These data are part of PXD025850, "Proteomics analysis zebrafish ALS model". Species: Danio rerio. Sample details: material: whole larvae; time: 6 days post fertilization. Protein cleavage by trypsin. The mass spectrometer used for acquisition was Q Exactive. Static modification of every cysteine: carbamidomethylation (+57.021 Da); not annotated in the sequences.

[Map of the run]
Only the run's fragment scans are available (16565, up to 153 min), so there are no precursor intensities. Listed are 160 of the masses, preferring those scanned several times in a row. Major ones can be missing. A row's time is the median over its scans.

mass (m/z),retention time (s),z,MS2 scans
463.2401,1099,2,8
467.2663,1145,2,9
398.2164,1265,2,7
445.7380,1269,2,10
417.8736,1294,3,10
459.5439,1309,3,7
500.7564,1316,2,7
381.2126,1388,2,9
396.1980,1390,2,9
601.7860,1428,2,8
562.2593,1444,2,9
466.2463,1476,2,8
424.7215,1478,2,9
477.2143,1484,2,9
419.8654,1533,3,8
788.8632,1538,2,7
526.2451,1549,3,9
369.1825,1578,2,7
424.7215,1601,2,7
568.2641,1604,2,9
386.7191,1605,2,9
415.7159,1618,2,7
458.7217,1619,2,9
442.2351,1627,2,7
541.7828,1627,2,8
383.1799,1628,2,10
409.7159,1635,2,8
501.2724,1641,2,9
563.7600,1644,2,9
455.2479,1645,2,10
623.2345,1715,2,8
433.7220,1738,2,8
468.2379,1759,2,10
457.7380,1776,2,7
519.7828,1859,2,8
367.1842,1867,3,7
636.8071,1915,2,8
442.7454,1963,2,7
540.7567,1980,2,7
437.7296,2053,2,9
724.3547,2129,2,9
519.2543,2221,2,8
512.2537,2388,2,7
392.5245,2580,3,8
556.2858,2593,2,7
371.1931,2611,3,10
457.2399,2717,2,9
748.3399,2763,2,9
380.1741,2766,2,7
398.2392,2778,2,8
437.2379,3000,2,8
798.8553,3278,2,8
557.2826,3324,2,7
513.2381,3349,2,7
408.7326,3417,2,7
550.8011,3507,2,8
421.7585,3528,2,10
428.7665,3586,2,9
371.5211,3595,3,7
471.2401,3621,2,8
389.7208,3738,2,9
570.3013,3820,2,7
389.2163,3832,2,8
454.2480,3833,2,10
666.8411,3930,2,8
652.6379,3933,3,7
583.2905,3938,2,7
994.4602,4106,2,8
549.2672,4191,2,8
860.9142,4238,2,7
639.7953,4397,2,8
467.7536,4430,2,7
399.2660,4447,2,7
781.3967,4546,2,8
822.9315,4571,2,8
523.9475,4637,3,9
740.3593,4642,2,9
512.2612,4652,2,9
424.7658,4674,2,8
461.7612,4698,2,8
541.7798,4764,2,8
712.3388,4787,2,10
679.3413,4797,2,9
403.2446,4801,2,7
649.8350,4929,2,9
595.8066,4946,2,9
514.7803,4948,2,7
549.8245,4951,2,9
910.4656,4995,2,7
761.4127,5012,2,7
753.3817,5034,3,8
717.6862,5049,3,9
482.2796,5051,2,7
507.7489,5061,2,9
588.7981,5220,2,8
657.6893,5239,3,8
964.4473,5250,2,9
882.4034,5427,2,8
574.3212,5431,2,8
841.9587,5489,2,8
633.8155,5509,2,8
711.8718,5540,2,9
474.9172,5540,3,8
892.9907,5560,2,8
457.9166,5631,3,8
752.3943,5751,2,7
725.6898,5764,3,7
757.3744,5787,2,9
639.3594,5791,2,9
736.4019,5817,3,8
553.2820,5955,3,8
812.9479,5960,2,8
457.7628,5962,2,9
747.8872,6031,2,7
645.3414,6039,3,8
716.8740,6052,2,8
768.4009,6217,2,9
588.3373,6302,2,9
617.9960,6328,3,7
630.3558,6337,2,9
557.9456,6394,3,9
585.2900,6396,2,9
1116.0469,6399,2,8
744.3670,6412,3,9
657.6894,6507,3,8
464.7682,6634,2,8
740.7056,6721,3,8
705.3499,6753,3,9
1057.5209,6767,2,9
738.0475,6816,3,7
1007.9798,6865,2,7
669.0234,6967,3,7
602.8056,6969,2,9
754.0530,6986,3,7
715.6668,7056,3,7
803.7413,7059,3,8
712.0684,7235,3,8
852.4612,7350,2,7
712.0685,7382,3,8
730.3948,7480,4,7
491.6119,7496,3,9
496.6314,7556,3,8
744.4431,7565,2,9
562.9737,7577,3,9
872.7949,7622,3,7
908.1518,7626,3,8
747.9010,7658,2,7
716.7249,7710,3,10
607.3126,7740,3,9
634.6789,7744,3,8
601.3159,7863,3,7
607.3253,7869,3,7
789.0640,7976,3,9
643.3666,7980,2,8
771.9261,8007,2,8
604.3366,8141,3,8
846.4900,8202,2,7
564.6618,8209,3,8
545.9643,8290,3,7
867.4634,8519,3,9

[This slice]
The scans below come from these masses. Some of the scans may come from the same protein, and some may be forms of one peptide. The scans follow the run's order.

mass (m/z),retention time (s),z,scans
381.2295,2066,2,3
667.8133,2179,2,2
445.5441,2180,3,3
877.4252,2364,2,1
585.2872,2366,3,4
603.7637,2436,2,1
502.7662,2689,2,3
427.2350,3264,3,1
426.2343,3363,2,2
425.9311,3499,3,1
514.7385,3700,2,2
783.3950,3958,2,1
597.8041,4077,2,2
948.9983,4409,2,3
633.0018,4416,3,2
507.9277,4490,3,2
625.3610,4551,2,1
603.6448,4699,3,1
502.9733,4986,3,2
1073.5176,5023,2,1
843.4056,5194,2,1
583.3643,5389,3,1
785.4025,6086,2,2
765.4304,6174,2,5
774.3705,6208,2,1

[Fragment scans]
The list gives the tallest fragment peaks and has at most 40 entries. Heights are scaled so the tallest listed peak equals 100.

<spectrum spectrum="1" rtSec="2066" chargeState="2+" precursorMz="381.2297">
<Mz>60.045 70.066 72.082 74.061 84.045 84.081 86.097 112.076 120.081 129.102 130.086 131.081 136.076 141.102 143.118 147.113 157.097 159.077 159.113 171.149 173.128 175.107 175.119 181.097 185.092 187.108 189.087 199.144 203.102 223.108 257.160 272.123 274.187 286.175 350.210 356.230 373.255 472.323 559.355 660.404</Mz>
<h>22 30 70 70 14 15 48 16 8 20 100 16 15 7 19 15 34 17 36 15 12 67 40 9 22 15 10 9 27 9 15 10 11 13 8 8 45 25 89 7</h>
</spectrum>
Ions assigned: y5 559.355 | a1 74.061 | imm. V 72.082 | a2 175.107 | y3 373.255 | y1 175.119 | int(SV-CO) 159.113 | b2 203.102 | y4 472.323 | b2-H2O 185.092 | imm. S 60.045 | int(SV) 187.108 | y2-NH3 257.160 | int(VV-CO) 171.149 | int(SVV) 286.175 | y2 274.187 | b3-H2O 272.123 | int(TS) 189.087 | int(VV) 199.144 | y3-NH3 356.230 | y6 660.404
Peptide call: TTSVVVR
Estimated confidence: 0.98
From: Titin isoform X4 (ttn.1, A0AC58GHI6)

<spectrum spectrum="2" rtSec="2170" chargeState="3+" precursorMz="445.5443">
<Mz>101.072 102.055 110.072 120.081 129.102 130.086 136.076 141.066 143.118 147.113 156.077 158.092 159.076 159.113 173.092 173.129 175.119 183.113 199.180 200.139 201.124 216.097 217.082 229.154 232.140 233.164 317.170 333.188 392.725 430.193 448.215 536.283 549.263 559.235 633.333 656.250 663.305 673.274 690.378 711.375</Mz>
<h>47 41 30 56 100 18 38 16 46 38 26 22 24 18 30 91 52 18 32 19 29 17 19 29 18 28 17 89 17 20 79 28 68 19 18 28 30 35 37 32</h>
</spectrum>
Ions assigned: y3 333.188 | y4 448.215 | y5 549.263 | y1 175.119 | imm. E 102.055 | b6 673.274 | b6-NH3 656.250 | y1-NH3 158.092 | b4 430.193 | b5 559.235 | y2 232.140 | y4-NH3^2 216.097
Peptide call: KGEDENLTDTGR
Estimated confidence: 0.99
From: Titin isoform X4 (ttn.1, A0AC58GHI6)

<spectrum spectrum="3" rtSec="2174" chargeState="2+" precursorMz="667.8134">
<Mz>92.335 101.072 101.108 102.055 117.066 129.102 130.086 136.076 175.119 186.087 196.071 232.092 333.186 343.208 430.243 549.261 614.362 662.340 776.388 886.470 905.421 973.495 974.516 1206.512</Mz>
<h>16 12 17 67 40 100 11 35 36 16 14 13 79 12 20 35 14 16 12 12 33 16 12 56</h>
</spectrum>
The same neutral mass as scan 2, in a different charge state and at about the same time. Shared peaks include scan 2's y1, y3 and y5.
Ions assigned: y3 333.186 | imm. E 102.055 | y11 1206.512 | y1 175.119 | y5 549.261 | y8 905.421 | a1 101.108 | y6 662.340 | y7 776.388
Peptide call: KGEDENLTDTGR
Estimated confidence: 0.99
From: Titin isoform X4 (ttn.1, A0AC58GHI6)

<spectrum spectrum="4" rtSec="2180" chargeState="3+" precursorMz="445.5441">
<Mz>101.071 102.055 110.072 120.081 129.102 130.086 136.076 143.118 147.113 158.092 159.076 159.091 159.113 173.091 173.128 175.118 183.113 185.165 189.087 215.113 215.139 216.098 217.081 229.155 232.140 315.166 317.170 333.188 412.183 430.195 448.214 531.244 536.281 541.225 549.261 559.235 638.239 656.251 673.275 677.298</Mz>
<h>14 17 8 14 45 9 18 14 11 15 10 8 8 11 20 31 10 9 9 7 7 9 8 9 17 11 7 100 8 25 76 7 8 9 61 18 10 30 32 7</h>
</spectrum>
Same precursor as scan 2 and at about the same time. Shared peaks include that scan's b4, b5, b6, y1, y2, y3, y4 and y5.
Ions assigned: y3 333.188 | y4 448.214 | y5 549.261 | b6 673.275 | y1 175.118 | b6-NH3 656.251 | b4 430.195 | b5 559.235 | y2 232.140 | imm. E 102.055 | y1-NH3 158.092 | b3 315.166 | int(TG) 159.076 | b5-H2O 541.225 | int(TD-CO) 189.087 | y4-NH3^2 216.098 | int(TD) 217.081 | b4-H2O 412.183 | y2-NH3 215.113 | int(LT) 215.139 | a5 531.244
Peptide call: KGEDENLTDTGR
Estimated confidence: 0.99
From: Titin isoform X4 (ttn.1, A0AC58GHI6)

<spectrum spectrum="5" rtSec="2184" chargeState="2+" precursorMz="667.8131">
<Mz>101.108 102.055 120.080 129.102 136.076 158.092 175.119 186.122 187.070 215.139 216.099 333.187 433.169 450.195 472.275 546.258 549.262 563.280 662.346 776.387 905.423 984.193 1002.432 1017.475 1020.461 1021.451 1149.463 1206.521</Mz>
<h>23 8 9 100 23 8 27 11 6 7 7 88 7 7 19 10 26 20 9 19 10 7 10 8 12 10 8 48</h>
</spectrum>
The same neutral mass as scan 2, at another charge and at about the same time. Recurring here: that scan's y1, y3 and y5.
Ions assigned: y3 333.187 | y11 1206.521 | y1 175.119 | y5 549.262 | a1 101.108 | y7 776.387 | y9 1020.461 | b2 186.122 | b9 1002.432 | y8 905.423 | y6 662.346 | y1-NH3 158.092 | imm. E 102.055 | int(LT) 215.139 | int(GE) 187.070
Peptide call: KGEDENLTDTGR
Estimated confidence: 0.99
From: Titin isoform X4 (ttn.1, A0AC58GHI6)

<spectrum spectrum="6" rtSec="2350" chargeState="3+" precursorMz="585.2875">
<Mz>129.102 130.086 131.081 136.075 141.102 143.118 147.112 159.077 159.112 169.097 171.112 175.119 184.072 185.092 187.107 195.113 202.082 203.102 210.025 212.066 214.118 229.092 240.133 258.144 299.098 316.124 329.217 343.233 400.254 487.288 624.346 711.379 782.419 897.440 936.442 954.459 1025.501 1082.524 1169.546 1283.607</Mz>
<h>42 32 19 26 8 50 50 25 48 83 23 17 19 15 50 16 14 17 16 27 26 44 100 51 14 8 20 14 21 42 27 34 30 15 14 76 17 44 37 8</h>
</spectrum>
Ions assigned: b3-H2O 240.133 | b2-H2O 169.097 | y10 954.459 | b3 258.144 | b2 187.107 | int(AV-CO) 143.118 | y1 147.112 | a2 159.112 | y12 1082.524 | int(NN) 229.092 | y5 487.288 | y1-H2O 129.102 | y13 1169.546 | y7 711.379 | y1-NH3 130.086 | y8 782.419 | y6 624.346 | int(VN) 214.118 | int(SA) 159.077 | int(AV) 171.112 | y4 400.254 | int(NS-H2O) 184.072 | int(SA-CO) 131.081 | y11 1025.501 | y9 897.440 | int(NS) 202.082 | y3 343.233 | y10-H2O 936.442 | y14 1283.607 | int(NNS) 316.124
Peptide call: VSAVNNSGAGDASHSGPVK
Estimated confidence: 0.99
From: Titin isoform X4 (ttn.1, A0AC58GHI6)

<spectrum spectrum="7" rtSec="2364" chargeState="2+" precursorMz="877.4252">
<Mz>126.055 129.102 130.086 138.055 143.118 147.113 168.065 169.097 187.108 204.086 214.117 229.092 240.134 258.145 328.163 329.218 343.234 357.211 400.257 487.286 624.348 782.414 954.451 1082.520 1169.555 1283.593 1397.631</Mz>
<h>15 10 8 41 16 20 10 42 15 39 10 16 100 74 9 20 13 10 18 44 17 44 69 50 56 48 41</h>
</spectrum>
Same neutral mass as scan 6, in a different charge state and at about the same time. The peaks in common include that scan's y4, y5, y6, y8, y10, y12, y13 and y14.
Ions assigned: b3-H2O 240.134 | b3 258.145 | y10 954.451 | y13 1169.555 | y12 1082.520 | y14 1283.593 | y5 487.286 | y8 782.414 | b2-H2O 169.097 | y15 1397.631 | y1 147.113 | a4 329.218 | y4 400.257 | y6 624.348 | int(NN) 229.092 | b2 187.108 | y3 343.234 | b4 357.211 | int(VN) 214.117 | y1-H2O 129.102 | int(VNN) 328.163 | y1-NH3 130.086
Peptide call: VSAVNNSGAGDASHSGPVK
Estimated confidence: 0.99
From: Titin isoform X4 (ttn.1, A0AC58GHI6)

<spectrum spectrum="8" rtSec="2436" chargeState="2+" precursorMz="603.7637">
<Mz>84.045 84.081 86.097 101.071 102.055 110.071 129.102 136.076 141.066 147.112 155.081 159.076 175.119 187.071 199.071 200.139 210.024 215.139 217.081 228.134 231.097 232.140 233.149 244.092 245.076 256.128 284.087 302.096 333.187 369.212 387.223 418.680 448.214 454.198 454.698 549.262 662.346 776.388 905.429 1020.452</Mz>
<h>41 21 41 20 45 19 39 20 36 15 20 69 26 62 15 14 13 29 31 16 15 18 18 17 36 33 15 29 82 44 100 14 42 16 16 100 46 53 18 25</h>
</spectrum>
Relative to scan 4, the neutral mass is about 128.10 Da lighter. The peaks in common include scan 4's y1, y2, y3, y4 and y5. Moved by the same mass: scan 4's b3 to 187.071 (b2 here), b4 to 302.096 (b3 here).
Ions assigned: y5 549.262 | y3 333.187 | a2 159.076 | b2 187.071 | y7 776.388 | y6 662.346 | imm. E 102.055 | y4 448.214 | imm. E-H2O 84.045 | imm. L/I 86.097 | int(ED) 245.076 | int(TD) 217.081 | int(LT) 215.139 | b3 302.096 | y1 175.119 | y9 1020.452 | y8 905.429 | y2 232.140 | int(EN) 244.092 | int(NL) 228.134 | b3-H2O 284.087 | int(TD-H2O) 199.071 | int(NL-CO) 200.139
Peptide call: GEDENLTDTGR
Estimated confidence: 0.99
From: Titin isoform X4 (ttn.1, A0AC58GHI6)

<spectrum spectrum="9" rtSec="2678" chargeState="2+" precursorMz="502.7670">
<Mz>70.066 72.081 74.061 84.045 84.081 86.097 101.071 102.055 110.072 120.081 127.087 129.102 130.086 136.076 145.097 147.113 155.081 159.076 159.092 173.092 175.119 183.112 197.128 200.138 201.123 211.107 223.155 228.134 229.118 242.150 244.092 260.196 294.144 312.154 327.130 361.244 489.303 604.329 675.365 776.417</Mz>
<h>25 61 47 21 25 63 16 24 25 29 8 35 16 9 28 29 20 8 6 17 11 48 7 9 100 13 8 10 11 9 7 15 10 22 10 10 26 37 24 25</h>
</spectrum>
Ions assigned: a2 201.123 | imm. L/I 86.097 | imm. V 72.081 | imm. T 74.061 | y6 604.329 | y1-H2O 129.102 | y1 147.113 | int(TA-CO) 145.097 | y5 489.303 | y8 776.417 | imm. K-NH3 84.081 | y7 675.365 | a1 102.055 | b3-H2O 312.154 | imm. E-H2O 84.045 | int(TA-H2O) 155.081 | int(TA) 173.092 | y1-NH3 130.086 | y2 260.196 | b2-H2O 211.107 | b2 229.118 | y3 361.244 | int(ADG) 244.092
Peptide call: EVTADGATLK
Estimated confidence: 0.99
From: Titin isoform X4 (ttn.1, A0AC58GHI6)

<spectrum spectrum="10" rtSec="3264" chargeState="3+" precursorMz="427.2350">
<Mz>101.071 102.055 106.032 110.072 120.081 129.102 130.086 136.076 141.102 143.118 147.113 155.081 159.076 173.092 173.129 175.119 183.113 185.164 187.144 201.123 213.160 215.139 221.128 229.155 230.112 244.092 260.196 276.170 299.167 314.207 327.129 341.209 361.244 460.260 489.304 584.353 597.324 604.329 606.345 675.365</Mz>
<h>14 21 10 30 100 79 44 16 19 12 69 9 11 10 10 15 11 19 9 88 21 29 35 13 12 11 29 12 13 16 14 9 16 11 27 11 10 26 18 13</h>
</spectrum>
Compared with scan 9, this peptide measures about 275.16 Da heavier. The peaks in common include scan 9's y1, y2, y3, y5, y6 and y7.
Ions assigned: imm. F 120.081 | y1-H2O 129.102 | y1 147.113 | y1-NH3 130.086 | y2 260.196 | y5 489.304 | y6 604.329 | imm. E 102.055 | y3 361.244 | y7 675.365 | int(GAT) 230.112 | b2 276.170 | int(ADG) 244.092
Peptide call: FKEVTADGATLK
Estimated confidence: 0.99
From: Titin isoform X4 (ttn.1, A0AC58GHI6)

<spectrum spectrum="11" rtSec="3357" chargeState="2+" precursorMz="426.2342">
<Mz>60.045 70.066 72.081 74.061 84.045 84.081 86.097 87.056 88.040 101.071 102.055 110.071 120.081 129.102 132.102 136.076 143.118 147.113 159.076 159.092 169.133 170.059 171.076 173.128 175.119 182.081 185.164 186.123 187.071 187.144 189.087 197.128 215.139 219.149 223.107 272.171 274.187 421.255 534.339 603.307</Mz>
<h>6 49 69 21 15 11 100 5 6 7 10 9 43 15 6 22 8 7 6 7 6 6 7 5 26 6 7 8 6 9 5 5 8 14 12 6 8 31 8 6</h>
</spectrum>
Ions assigned: imm. L/I 86.097 | imm. V 72.081 | imm. F 120.081 | y3 421.255 | y1 175.119 | imm. T 74.061 | imm. E-H2O 84.045 | a1 102.055 | int(TI-CO) 187.144 | y4 534.339 | y2 274.187 | int(TI) 215.139 | imm. S 60.045 | a2 189.087 | int(TI-H2O) 197.128
Peptide call: ESTIFVR
Estimated confidence: 0.95
From: Titin isoform X4 (ttn.1, A0AC58GHI6)

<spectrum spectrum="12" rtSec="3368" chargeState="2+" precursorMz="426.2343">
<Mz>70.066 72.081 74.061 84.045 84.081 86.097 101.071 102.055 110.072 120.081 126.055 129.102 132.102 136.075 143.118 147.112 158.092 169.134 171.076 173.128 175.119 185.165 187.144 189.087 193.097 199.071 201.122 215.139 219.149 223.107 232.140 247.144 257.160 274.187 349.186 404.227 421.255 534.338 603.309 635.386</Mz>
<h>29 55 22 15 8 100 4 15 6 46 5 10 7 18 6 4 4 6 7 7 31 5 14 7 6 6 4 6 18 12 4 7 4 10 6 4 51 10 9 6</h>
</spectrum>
The same precursor as scan 11 and at about the same time. The peaks in common include that scan's y1, y2, y3 and y4.
Ions assigned: imm. L/I 86.097 | imm. V 72.081 | y3 421.255 | imm. F 120.081 | y1 175.119 | imm. T 74.061 | int(FV-CO) 219.149 | a1 102.055 | imm. E-H2O 84.045 | int(TI-CO) 187.144 | y2 274.187 | y4 534.338 | a2 189.087 | int(FV) 247.144 | y5 635.386 | int(TI) 215.139 | b2-H2O 199.071 | y1-NH3 158.092 | y2-NH3 257.160 | y3-NH3 404.227
Peptide call: ESTIFVR
Estimated confidence: 0.99
From: Titin isoform X4 (ttn.1, A0AC58GHI6)

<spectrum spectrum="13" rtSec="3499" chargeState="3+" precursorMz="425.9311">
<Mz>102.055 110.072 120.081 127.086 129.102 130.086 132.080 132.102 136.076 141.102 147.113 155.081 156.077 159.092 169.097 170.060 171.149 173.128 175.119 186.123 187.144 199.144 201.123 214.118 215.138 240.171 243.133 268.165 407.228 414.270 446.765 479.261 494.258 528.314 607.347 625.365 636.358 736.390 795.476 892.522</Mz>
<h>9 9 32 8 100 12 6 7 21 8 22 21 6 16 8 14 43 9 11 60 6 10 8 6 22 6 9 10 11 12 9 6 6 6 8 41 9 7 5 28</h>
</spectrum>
Ions assigned: y1-H2O 129.102 | a2 171.149 | y6 625.365 | y9 892.522 | y1 147.113 | y4 414.270 | y1-NH3 130.086 | int(PGI) 268.165 | b2 199.144 | y9^2 446.765 | y5 528.314 | int(PGIPN) 479.261 | y8 795.476
Peptide call: VVGKPGIPNGPIK
Estimated confidence: 0.99
From: Titin isoform X4 (ttn.1, A0AC58GHI6)

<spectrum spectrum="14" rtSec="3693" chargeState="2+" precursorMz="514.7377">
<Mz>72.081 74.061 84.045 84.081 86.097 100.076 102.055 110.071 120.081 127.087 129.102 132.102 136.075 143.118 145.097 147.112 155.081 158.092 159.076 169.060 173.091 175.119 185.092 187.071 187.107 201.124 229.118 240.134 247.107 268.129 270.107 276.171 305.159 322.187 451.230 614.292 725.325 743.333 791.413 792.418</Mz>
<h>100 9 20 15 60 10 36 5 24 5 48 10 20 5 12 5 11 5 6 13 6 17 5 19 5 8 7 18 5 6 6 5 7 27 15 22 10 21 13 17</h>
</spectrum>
Ions assigned: imm. V 72.081 | a1 102.055 | y2 322.187 | imm. F 120.081 | y4 614.292 | y5 743.333 | imm. Y 136.075 | imm. E-H2O 84.045 | b2 187.071 | y1 175.119 | y3 451.230 | b2-H2O 169.060 | y5-H2O 725.325 | int(VE-CO) 201.124 | y2-NH3 305.159 | int(VE) 229.118 | b3-H2O 268.129 | a2 159.076 | y1-NH3 158.092
Peptide call: EGVEYEFR
Estimated confidence: 0.99
From: Titin isoform X4 (ttn.1, A0AC58GHI6)

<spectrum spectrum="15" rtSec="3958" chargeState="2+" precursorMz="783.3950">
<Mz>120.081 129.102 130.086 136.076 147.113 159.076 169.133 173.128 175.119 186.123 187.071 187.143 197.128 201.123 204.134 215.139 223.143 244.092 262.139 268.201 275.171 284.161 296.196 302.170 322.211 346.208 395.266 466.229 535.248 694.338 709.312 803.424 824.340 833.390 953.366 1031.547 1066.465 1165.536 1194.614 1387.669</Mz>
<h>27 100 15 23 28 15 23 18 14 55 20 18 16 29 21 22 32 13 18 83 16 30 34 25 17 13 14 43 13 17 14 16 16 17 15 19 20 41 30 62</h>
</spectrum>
Ions assigned: y1-H2O 129.102 | y2-H2O 186.123 | y1 147.113 | imm. Y 136.076 | y2 204.134 | b2 187.071 | y3 275.171 | y8 803.424 | y1-NH3 130.086 | a2 159.076 | b5 535.248 | b3 244.092 | y4 346.208
Peptide call: DAGKYDLTLENAAGK
Estimated confidence: 0.99
From: Titin isoform X4 (ttn.1, A0AC58GHI6)

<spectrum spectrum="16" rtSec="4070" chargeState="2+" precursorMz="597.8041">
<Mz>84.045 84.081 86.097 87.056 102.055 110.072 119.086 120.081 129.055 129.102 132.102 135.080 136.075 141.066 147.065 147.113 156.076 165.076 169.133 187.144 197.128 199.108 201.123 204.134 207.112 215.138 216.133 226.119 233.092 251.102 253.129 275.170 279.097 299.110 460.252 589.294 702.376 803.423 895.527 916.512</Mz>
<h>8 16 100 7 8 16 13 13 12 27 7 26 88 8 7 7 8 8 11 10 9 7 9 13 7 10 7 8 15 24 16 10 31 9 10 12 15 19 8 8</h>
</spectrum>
Against scan 15, the neutral mass is about 371.18 Da lighter. The peaks in common include that scan's y1, y2, y3 and y8.
Ions assigned: imm. L/I 86.097 | imm. Y 136.075 | b2 279.097 | y1-H2O 129.102 | a2 251.102 | y8 803.423 | imm. K-NH3 84.081 | y7 702.376 | y2 204.134 | y6 589.294 | y5 460.252 | y3 275.170 | int(LT) 215.138 | int(LT-CO) 187.144 | int(LT-H2O) 197.128 | imm. E-H2O 84.045 | y9 916.512 | imm. E 102.055 | y1 147.113 | imm. N 87.056
Peptide call: YDLTLENAAGK
Estimated confidence: 0.99
From: Titin isoform X4 (ttn.1, A0AC58GHI6)

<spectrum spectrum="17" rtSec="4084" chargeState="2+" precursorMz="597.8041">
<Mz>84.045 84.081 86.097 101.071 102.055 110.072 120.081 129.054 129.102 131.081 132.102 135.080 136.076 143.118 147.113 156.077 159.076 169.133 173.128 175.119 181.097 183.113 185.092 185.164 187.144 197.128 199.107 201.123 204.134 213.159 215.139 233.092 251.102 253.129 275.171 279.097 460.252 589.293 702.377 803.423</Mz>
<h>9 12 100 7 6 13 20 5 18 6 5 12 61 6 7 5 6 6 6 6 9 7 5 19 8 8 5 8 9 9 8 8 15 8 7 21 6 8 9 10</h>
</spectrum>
The same precursor as scan 16 and at about the same time. The peaks in common include that scan's b2, y1, y2, y3, y5, y6, y7 and y8.
Ions assigned: imm. L/I 86.097 | imm. Y 136.076 | b2 279.097 | y1-H2O 129.102 | a2 251.102 | imm. K-NH3 84.081 | y8 803.423 | imm. E-H2O 84.045 | y2 204.134 | y7 702.377 | int(LT-H2O) 197.128 | y6 589.293 | int(LT-CO) 187.144 | int(LT) 215.139 | y1 147.113 | y3 275.171 | imm. E 102.055 | y5 460.252
Peptide call: YDLTLENAAGK
Estimated confidence: 0.99
From: Titin isoform X4 (ttn.1, A0AC58GHI6)

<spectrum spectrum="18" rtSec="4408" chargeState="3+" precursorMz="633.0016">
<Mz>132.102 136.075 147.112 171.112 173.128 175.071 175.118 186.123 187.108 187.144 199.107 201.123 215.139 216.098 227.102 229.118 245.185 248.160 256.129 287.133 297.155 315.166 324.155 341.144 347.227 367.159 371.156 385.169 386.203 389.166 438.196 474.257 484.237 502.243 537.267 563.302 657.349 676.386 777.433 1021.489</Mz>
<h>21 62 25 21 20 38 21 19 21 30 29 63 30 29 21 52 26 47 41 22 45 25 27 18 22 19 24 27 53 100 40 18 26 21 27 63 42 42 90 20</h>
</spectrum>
Ions assigned: y7 777.433 | y5 563.302 | b4 386.203 | y2 248.160 | b3-H2O 297.155 | y6 676.386 | y12^2 657.349 | int(PPEN) 438.196 | int(PPE) 324.155 | int(PPENV) 537.267 | y1 147.112 | b3 315.166 | int(SQA) 287.133 | y3 347.227 | b2 187.108 | b10 1021.489 | int(PEN) 341.144
Peptide call: VSQAPTPPENVTITDVTK
Estimated confidence: 0.99
From: Titin isoform X4 (ttn.1, A0AC58GHI6)

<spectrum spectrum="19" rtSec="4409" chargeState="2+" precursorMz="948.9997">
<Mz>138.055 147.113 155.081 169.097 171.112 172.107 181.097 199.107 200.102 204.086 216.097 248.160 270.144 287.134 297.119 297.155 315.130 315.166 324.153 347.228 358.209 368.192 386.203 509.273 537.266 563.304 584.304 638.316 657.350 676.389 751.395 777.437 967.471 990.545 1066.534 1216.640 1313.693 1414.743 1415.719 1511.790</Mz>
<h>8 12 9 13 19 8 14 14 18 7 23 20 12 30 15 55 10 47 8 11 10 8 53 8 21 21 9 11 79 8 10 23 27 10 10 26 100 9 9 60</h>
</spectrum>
The same neutral mass as scan 18, in a different charge state and at about the same time. The peaks in common include scan 18's b4, y1, y2, y3, y5, y6, y7 and y12^2.
Ions assigned: y12 1313.693 | y12^2 657.350 | y14 1511.790 | b3-H2O 297.155 | b4 386.203 | b3 315.166 | int(SQA) 287.134 | y11 1216.640 | int(SQ) 216.097 | y7 777.437 | int(PPENV) 537.266 | y5 563.304 | y2 248.160 | int(PT-CO) 171.112 | int(QA) 200.102 | int(PT) 199.107 | int(PT-H2O) 181.097 | b2-H2O 169.097 | y1 147.113 | int(APT) 270.144 | int(PPENVT) 638.316 | y3 347.228 | a4 358.209 | y9 990.545 | b6 584.304 | y13 1414.743 | y6 676.389 | b4-H2O 368.192 | int(PPE) 324.153 | int(QA-CO) 172.107
Peptide call: VSQAPTPPENVTITDVTK
Estimated confidence: 0.99
From: Titin isoform X4 (ttn.1, A0AC58GHI6)

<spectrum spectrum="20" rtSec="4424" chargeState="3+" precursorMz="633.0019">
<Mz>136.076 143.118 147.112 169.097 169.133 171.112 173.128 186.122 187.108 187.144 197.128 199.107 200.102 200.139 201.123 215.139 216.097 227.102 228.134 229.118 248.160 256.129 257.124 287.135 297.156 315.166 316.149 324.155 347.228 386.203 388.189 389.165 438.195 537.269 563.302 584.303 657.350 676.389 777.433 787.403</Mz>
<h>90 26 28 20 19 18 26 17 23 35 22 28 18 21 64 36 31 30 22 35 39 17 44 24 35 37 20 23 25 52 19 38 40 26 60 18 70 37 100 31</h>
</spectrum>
Same precursor as scan 18 and at about the same time. Shared peaks include that scan's b4, y1, y2, y3, y5, y6, y7 and y12^2.
Ions assigned: y7 777.433 | y12^2 657.350 | y5 563.302 | b4 386.203 | int(PPEN) 438.195 | y2 248.160 | b3 315.166 | y6 676.389 | b3-H2O 297.156 | y1 147.112 | int(PPENV) 537.269 | y3 347.228 | int(SQA) 287.135 | b2 187.108 | int(PPE) 324.155 | int(TDV) 316.149 | b2-H2O 169.097 | b6 584.303
Peptide call: VSQAPTPPENVTITDVTK
Estimated confidence: 0.99
From: Titin isoform X4 (ttn.1, A0AC58GHI6)

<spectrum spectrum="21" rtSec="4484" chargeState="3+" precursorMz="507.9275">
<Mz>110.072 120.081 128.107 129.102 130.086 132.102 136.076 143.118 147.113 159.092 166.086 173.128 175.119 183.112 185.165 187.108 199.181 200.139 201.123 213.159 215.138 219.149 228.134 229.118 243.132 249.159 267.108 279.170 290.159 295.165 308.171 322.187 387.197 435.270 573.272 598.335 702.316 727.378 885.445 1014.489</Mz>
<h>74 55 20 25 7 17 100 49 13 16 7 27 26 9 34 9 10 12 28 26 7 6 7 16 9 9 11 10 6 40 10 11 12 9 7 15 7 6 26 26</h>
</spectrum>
Ions assigned: imm. Y 136.076 | imm. H 110.072 | imm. F 120.081 | b2 201.123 | a2 173.128 | y1 175.119 | y7 885.445 | y8 1014.489 | y4 598.335 | int(HE) 267.108 | y2 322.187 | int(GLH) 308.171 | b2-H2O 183.112 | y3 435.270 | y5 727.378
Peptide call: VTGLHEGTEYIFR
Estimated confidence: 0.99
From: Titin isoform X4 (ttn.1, A0AC58GHI6)

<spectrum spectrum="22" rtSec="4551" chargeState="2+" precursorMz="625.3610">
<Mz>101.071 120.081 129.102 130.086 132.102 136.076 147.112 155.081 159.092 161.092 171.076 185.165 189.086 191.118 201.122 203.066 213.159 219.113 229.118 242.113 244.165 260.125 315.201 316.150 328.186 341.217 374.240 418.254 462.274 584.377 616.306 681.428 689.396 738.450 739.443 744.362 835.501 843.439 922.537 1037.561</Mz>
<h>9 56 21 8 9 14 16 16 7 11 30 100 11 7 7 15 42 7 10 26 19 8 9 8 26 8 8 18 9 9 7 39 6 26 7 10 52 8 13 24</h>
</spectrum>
Ions assigned: a2 185.165 | y8 835.501 | b2 213.159 | y6 681.428 | y7 738.450 | int(SPG) 242.113 | b3 328.186 | y10 1037.561 | y1-H2O 129.102 | y8^2 418.254 | int(PG) 155.081 | y1 147.112 | int(DS) 203.066 | y9 922.537 | int(LD) 229.118 | int(PGPPL) 462.274 | y5 584.377 | y1-NH3 130.086 | int(LDS) 316.150 | y3 374.240 | y6^2 341.217 | int(LD-CO) 201.122
Peptide call: VLDSPGPPLNLK
Estimated confidence: 0.99
From: Titin isoform X4 (ttn.1, A0AC58GHI6)
Likely co-fragmented peptide: TSAFVQWDAPK/2 at m/z 625.31, with b2 189.086 | y2 244.165 | b3 260.125 | y3 315.201 | y5 616.306 | y6 744.362 | y7 843.439

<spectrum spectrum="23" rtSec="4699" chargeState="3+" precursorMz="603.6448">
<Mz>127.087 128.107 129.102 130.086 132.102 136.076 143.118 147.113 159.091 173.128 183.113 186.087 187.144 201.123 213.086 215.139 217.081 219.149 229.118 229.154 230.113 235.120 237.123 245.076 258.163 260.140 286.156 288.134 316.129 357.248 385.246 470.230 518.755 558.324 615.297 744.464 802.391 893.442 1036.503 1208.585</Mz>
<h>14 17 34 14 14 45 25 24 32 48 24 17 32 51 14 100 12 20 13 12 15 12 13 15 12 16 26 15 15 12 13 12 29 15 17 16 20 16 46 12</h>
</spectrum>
Ions assigned: b2 201.123 | a2 173.128 | y10 1036.503 | y1-H2O 129.102 | imm. W 159.091 | y10^2 518.755 | b2-H2O 183.113 | y1 147.113 | y8 802.391 | y6 558.324 | y1-NH3 130.086 | y12 1208.585 | y3 357.248 | y9^2 470.230
Peptide call: VTLTWTAPHEDGGSPIK
Estimated confidence: 0.99
From: Titin isoform X4 (ttn.1, A0AC58GHI6)

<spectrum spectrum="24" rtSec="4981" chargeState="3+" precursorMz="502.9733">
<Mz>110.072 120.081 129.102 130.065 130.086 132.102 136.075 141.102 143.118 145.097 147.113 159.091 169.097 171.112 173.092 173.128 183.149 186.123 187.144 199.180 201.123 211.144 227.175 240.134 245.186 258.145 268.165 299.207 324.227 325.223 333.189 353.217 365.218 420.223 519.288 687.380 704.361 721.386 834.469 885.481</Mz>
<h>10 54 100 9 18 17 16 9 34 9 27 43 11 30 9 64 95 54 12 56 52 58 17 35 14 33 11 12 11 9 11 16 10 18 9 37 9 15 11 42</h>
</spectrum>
Ions assigned: y1-H2O 129.102 | a2 183.149 | b2 211.144 | imm. W 159.091 | y8 885.481 | y6 687.380 | int(AVS-H2O) 240.134 | int(AVS) 258.145 | y1 147.113 | y1-NH3 130.086 | y3 420.223 | int(IGK) 299.207 | b3 324.227 | int(PAV) 268.165 | y2 333.189 | y4 519.288
Peptide call: IPIIGKPTPAVSWK
Estimated confidence: 0.99
From: Titin isoform X4 (ttn.1, A0AC58GHI6)

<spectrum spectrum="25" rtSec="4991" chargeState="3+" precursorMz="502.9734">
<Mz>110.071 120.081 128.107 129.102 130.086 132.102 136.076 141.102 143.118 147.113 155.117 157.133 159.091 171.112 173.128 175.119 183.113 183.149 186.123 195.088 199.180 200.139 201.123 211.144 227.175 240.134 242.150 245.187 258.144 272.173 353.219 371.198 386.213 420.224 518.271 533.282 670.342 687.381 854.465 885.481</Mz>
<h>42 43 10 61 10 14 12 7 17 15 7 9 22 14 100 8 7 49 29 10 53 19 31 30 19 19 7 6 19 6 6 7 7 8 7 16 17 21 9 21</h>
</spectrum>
The same precursor as scan 24 and at about the same time. Recurring here: that scan's b2, y1, y3, y6 and y8.
Ions assigned: y1-H2O 129.102 | a2 183.149 | b2 211.144 | imm. W 159.091 | y8 885.481 | y6 687.381 | int(AVS-H2O) 240.134 | int(AVS) 258.144 | y1 147.113 | y1-NH3 130.086 | y3 420.224
Peptide call: IPIIGKPTPAVSWK
Estimated confidence: 0.90
From: Titin isoform X4 (ttn.1, A0AC58GHI6)

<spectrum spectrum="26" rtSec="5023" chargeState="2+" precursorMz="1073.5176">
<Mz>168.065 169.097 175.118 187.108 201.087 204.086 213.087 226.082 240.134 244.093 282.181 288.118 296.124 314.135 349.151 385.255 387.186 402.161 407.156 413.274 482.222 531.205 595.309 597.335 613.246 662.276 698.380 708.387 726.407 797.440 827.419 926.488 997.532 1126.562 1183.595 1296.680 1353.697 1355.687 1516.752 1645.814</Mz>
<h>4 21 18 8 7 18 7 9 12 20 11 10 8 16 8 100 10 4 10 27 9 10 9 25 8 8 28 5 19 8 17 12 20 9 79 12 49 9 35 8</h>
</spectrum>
Ions assigned: y3 385.255 | y11 1183.595 | y13 1353.697 | y14 1516.752 | y6 698.380 | y5 597.335 | b2-H2O 169.097 | y9 997.532 | int(EN) 244.093 | y1 175.118 | y7 827.419 | int(TPD) 314.135 | y8 926.488 | y12 1296.680 | b3-H2O 240.134 | int(NEY) 407.156 | b4 387.186 | int(SAE) 288.118 | y10 1126.562 | int(EN-H2O) 226.082 | y15 1645.814 | b6-NH3 613.246 | int(TPD-H2O) 296.124 | b2 187.108 | int(AE) 201.087 | int(PD) 213.087 | int(SAEN) 402.161
Peptide call: VSAENEYGIGEAVETPDPIR
Estimated confidence: 0.99
From: Titin isoform X4 (ttn.1, A0AC58GHI6)

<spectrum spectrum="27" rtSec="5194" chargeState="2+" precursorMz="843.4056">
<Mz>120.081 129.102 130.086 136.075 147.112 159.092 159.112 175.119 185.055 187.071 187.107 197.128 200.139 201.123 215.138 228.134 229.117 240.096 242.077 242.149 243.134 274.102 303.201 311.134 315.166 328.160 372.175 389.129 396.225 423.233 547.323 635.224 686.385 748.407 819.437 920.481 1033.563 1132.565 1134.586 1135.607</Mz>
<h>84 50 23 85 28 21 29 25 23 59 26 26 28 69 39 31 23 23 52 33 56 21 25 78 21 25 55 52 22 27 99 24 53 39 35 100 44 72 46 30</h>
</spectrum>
Ions assigned: y9 920.481 | y5 547.323 | imm. Y 136.075 | imm. F 120.081 | int(GE) 187.071 | b4 389.129 | b3-H2O 242.077 | y1-H2O 129.102 | y10 1033.563 | int(TI) 215.138 | y8 819.437 | y1 147.112 | int(TI-H2O) 197.128 | y3 303.201 | b6-H2O 635.224 | b2-H2O 185.055 | y1-NH3 130.086 | int(SGE) 274.102
Peptide call: DSGEYTITASNPFGVK
Estimated confidence: 0.99
From: Titin isoform X4 (ttn.1, A0AC58GHI6)

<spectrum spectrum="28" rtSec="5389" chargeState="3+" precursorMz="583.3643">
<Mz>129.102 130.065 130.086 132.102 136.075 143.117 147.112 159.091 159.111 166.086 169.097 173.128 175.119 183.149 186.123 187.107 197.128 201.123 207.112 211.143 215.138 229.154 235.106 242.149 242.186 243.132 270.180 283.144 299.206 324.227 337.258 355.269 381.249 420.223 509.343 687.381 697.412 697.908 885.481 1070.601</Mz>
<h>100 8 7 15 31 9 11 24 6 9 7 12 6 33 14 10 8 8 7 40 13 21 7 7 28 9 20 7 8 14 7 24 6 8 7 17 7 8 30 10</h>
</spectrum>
Relative to scan 25, this peptide measures about 241.17 Da heavier. Recurring here: scan 25's y1, y3, y6 and y8.
Ions assigned: y1-H2O 129.102 | y8 885.481 | b2 242.186 | b3 355.269 | imm. W 159.091 | y6 687.381 | int(IPI) 324.227 | y1 147.112 | y10 1070.601 | y3 420.223 | int(IGK) 299.206 | y13^2 13C 697.908 | y13^2 697.412 | y1-NH3 130.086 | b3-H2O 337.258 | int(PIIGK) 509.343 | int(PIIG) 381.249
Peptide call: LKIPIIGKPTPAVSWK
Estimated confidence: 0.90
From: Titin isoform X4 (ttn.1, A0AC58GHI6)

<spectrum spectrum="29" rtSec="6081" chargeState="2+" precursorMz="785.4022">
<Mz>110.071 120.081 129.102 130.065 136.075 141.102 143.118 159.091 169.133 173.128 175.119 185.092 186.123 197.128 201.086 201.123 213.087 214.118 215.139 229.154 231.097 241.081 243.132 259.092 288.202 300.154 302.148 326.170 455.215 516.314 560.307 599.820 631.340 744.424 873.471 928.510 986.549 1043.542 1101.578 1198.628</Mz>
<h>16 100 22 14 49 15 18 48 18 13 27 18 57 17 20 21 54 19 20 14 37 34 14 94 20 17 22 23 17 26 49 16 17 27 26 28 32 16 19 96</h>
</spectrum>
Ions assigned: y10 1198.628 | b2 259.092 | a2 231.097 | b2-H2O 241.081 | y8 986.549 | y1 175.119 | y6 744.424 | y7 873.471 | y4 516.314 | int(IPD) 326.170 | y2 288.202 | y9 1101.578 | y5 631.340 | int(EIPD) 455.215 | y10^2 599.820
Peptide call: EEIPDLELDVELR
Estimated confidence: 0.99
From: Titin isoform X4 (ttn.1, A0AC58GHI6)

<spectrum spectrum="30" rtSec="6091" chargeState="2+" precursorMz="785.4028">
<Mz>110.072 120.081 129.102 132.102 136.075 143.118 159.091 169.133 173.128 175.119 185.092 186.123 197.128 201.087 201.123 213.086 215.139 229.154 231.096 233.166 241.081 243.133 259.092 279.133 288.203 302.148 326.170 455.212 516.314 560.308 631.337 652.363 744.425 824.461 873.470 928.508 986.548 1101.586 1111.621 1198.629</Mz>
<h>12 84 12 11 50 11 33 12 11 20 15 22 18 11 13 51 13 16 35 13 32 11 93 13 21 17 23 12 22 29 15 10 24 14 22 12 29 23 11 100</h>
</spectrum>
The same precursor as scan 29 and at about the same time. Shared peaks include scan 29's y2, y4, y5, y6, y7, y8, y9 and y10.
Ions assigned: y10 1198.629 | b2 259.092 | int(PD) 213.086 | a2 231.096 | b2-H2O 241.081 | y8 986.548 | y6 744.425 | y9 1101.586 | int(IPD) 326.170 | y7 873.470 | y4 516.314 | y2 288.203 | y1 175.119 | y5 631.337 | int(PD-CO) 185.092 | int(EI-CO) 215.139 | int(EIPD) 455.212 | int(EI) 243.133
Peptide call: EEIPDLELDVELR
Estimated confidence: 0.99
From: Titin isoform X4 (ttn.1, A0AC58GHI6)

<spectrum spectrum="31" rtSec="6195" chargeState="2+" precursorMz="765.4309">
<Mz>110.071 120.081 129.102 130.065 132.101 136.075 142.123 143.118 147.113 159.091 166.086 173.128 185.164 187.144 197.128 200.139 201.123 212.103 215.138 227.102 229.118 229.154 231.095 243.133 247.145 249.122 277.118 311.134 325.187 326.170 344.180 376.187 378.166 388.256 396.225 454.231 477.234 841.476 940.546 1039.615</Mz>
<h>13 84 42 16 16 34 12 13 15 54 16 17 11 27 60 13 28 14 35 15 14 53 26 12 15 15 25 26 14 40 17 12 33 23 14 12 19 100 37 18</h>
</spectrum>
Ions assigned: y8 841.476 | imm. F 120.081 | b2-H2O 197.128 | y1-H2O 129.102 | b3-H2O 326.170 | y9 940.546 | b2 215.138 | int(TEF) 378.166 | a2 187.144 | int(TE) 231.095 | int(EF) 277.118 | y4 388.256 | int(TEFV) 477.234 | y10 1039.615 | b3 344.180 | int(EF-CO) 249.122 | y1 147.113 | int(FV) 247.145 | int(PN) 212.103 | int(PNL) 325.187 | int(LE) 243.133 | int(PNLE) 454.231 | int(EFV) 376.187
Peptide call: ITEFVVPNLEAGLK
Estimated confidence: 0.99
From: Titin isoform X4 (ttn.1, A0AC58GHI6)

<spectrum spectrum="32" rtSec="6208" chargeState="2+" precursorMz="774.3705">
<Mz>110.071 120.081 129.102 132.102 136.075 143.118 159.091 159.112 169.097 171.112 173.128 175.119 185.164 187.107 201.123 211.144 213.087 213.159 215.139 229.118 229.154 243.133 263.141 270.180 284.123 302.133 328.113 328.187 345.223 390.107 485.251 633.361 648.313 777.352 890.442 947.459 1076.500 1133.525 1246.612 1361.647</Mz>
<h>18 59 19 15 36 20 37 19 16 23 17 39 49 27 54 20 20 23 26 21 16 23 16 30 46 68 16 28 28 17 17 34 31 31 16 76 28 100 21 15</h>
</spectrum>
Ions assigned: y9 1133.525 | y7 947.459 | b3 302.133 | imm. F 120.081 | int(DL-CO) 201.123 | b3-H2O 284.123 | y1 175.119 | imm. Y 136.075 | y4 648.313 | y5 777.352 | y8 1076.500 | b2 187.107 | int(LE-CO) 215.139 | int(LG) 171.112 | int(LE) 243.133 | int(DL) 229.118 | y10 1246.612 | int(LG-CO) 143.118 | a2 159.112 | y3 485.251 | y6 890.442 | b2-H2O 169.097 | y11 1361.647
Peptide call: VSDLGEGLEYYFR
Estimated confidence: 0.99
From: Titin isoform X4 (ttn.1, A0AC58GHI6)

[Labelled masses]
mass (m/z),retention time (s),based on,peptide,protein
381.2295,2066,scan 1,TTSVVVR,ttn.1
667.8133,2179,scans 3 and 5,KGEDENLTDTGR,ttn.1
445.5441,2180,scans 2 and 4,KGEDENLTDTGR,ttn.1
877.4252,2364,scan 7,VSAVNNSGAGDASHSGPVK,ttn.1
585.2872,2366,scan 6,VSAVNNSGAGDASHSGPVK,ttn.1
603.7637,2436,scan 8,GEDENLTDTGR,ttn.1
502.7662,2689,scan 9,EVTADGATLK,ttn.1
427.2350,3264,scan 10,FKEVTADGATLK,ttn.1
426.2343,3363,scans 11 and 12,ESTIFVR,ttn.1
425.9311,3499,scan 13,VVGKPGIPNGPIK,ttn.1
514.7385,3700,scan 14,EGVEYEFR,ttn.1
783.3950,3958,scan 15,DAGKYDLTLENAAGK,ttn.1
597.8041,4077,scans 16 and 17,YDLTLENAAGK,ttn.1
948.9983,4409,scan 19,VSQAPTPPENVTITDVTK,ttn.1
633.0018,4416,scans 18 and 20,VSQAPTPPENVTITDVTK,ttn.1
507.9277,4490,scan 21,VTGLHEGTEYIFR,ttn.1
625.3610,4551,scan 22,VLDSPGPPLNLK,ttn.1
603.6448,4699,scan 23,VTLTWTAPHEDGGSPIK,ttn.1
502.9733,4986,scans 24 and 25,IPIIGKPTPAVSWK,ttn.1
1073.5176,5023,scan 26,VSAENEYGIGEAVETPDPIR,ttn.1
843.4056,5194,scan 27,DSGEYTITASNPFGVK,ttn.1
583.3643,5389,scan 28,LKIPIIGKPTPAVSWK,ttn.1
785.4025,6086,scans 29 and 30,EEIPDLELDVELR,ttn.1
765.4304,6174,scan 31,ITEFVVPNLEAGLK,ttn.1
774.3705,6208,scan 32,VSDLGEGLEYYFR,ttn.1

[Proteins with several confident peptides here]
- Scans 1, 2, 3, 4, 5, 6, 7, 8, 9, 10, 11, 12, 13, 14, 15, 16, 17, 18, 19, 20, 21, 22, 23, 24, 25, 26, 27, 28, 29, 30, 31 and 32: 22 peptides of Titin isoform X4 (ttn.1, A0AC58GHI6). These scans cover residues 14290-14317, 14354-14385, 14426-14438, 14735-14750, 14778-14794, 14835-14853, 14927-14934, 15018-15031, 15060-15072, 15130-15144, 15146-15164 and 15217-15267 of its 27519 residues.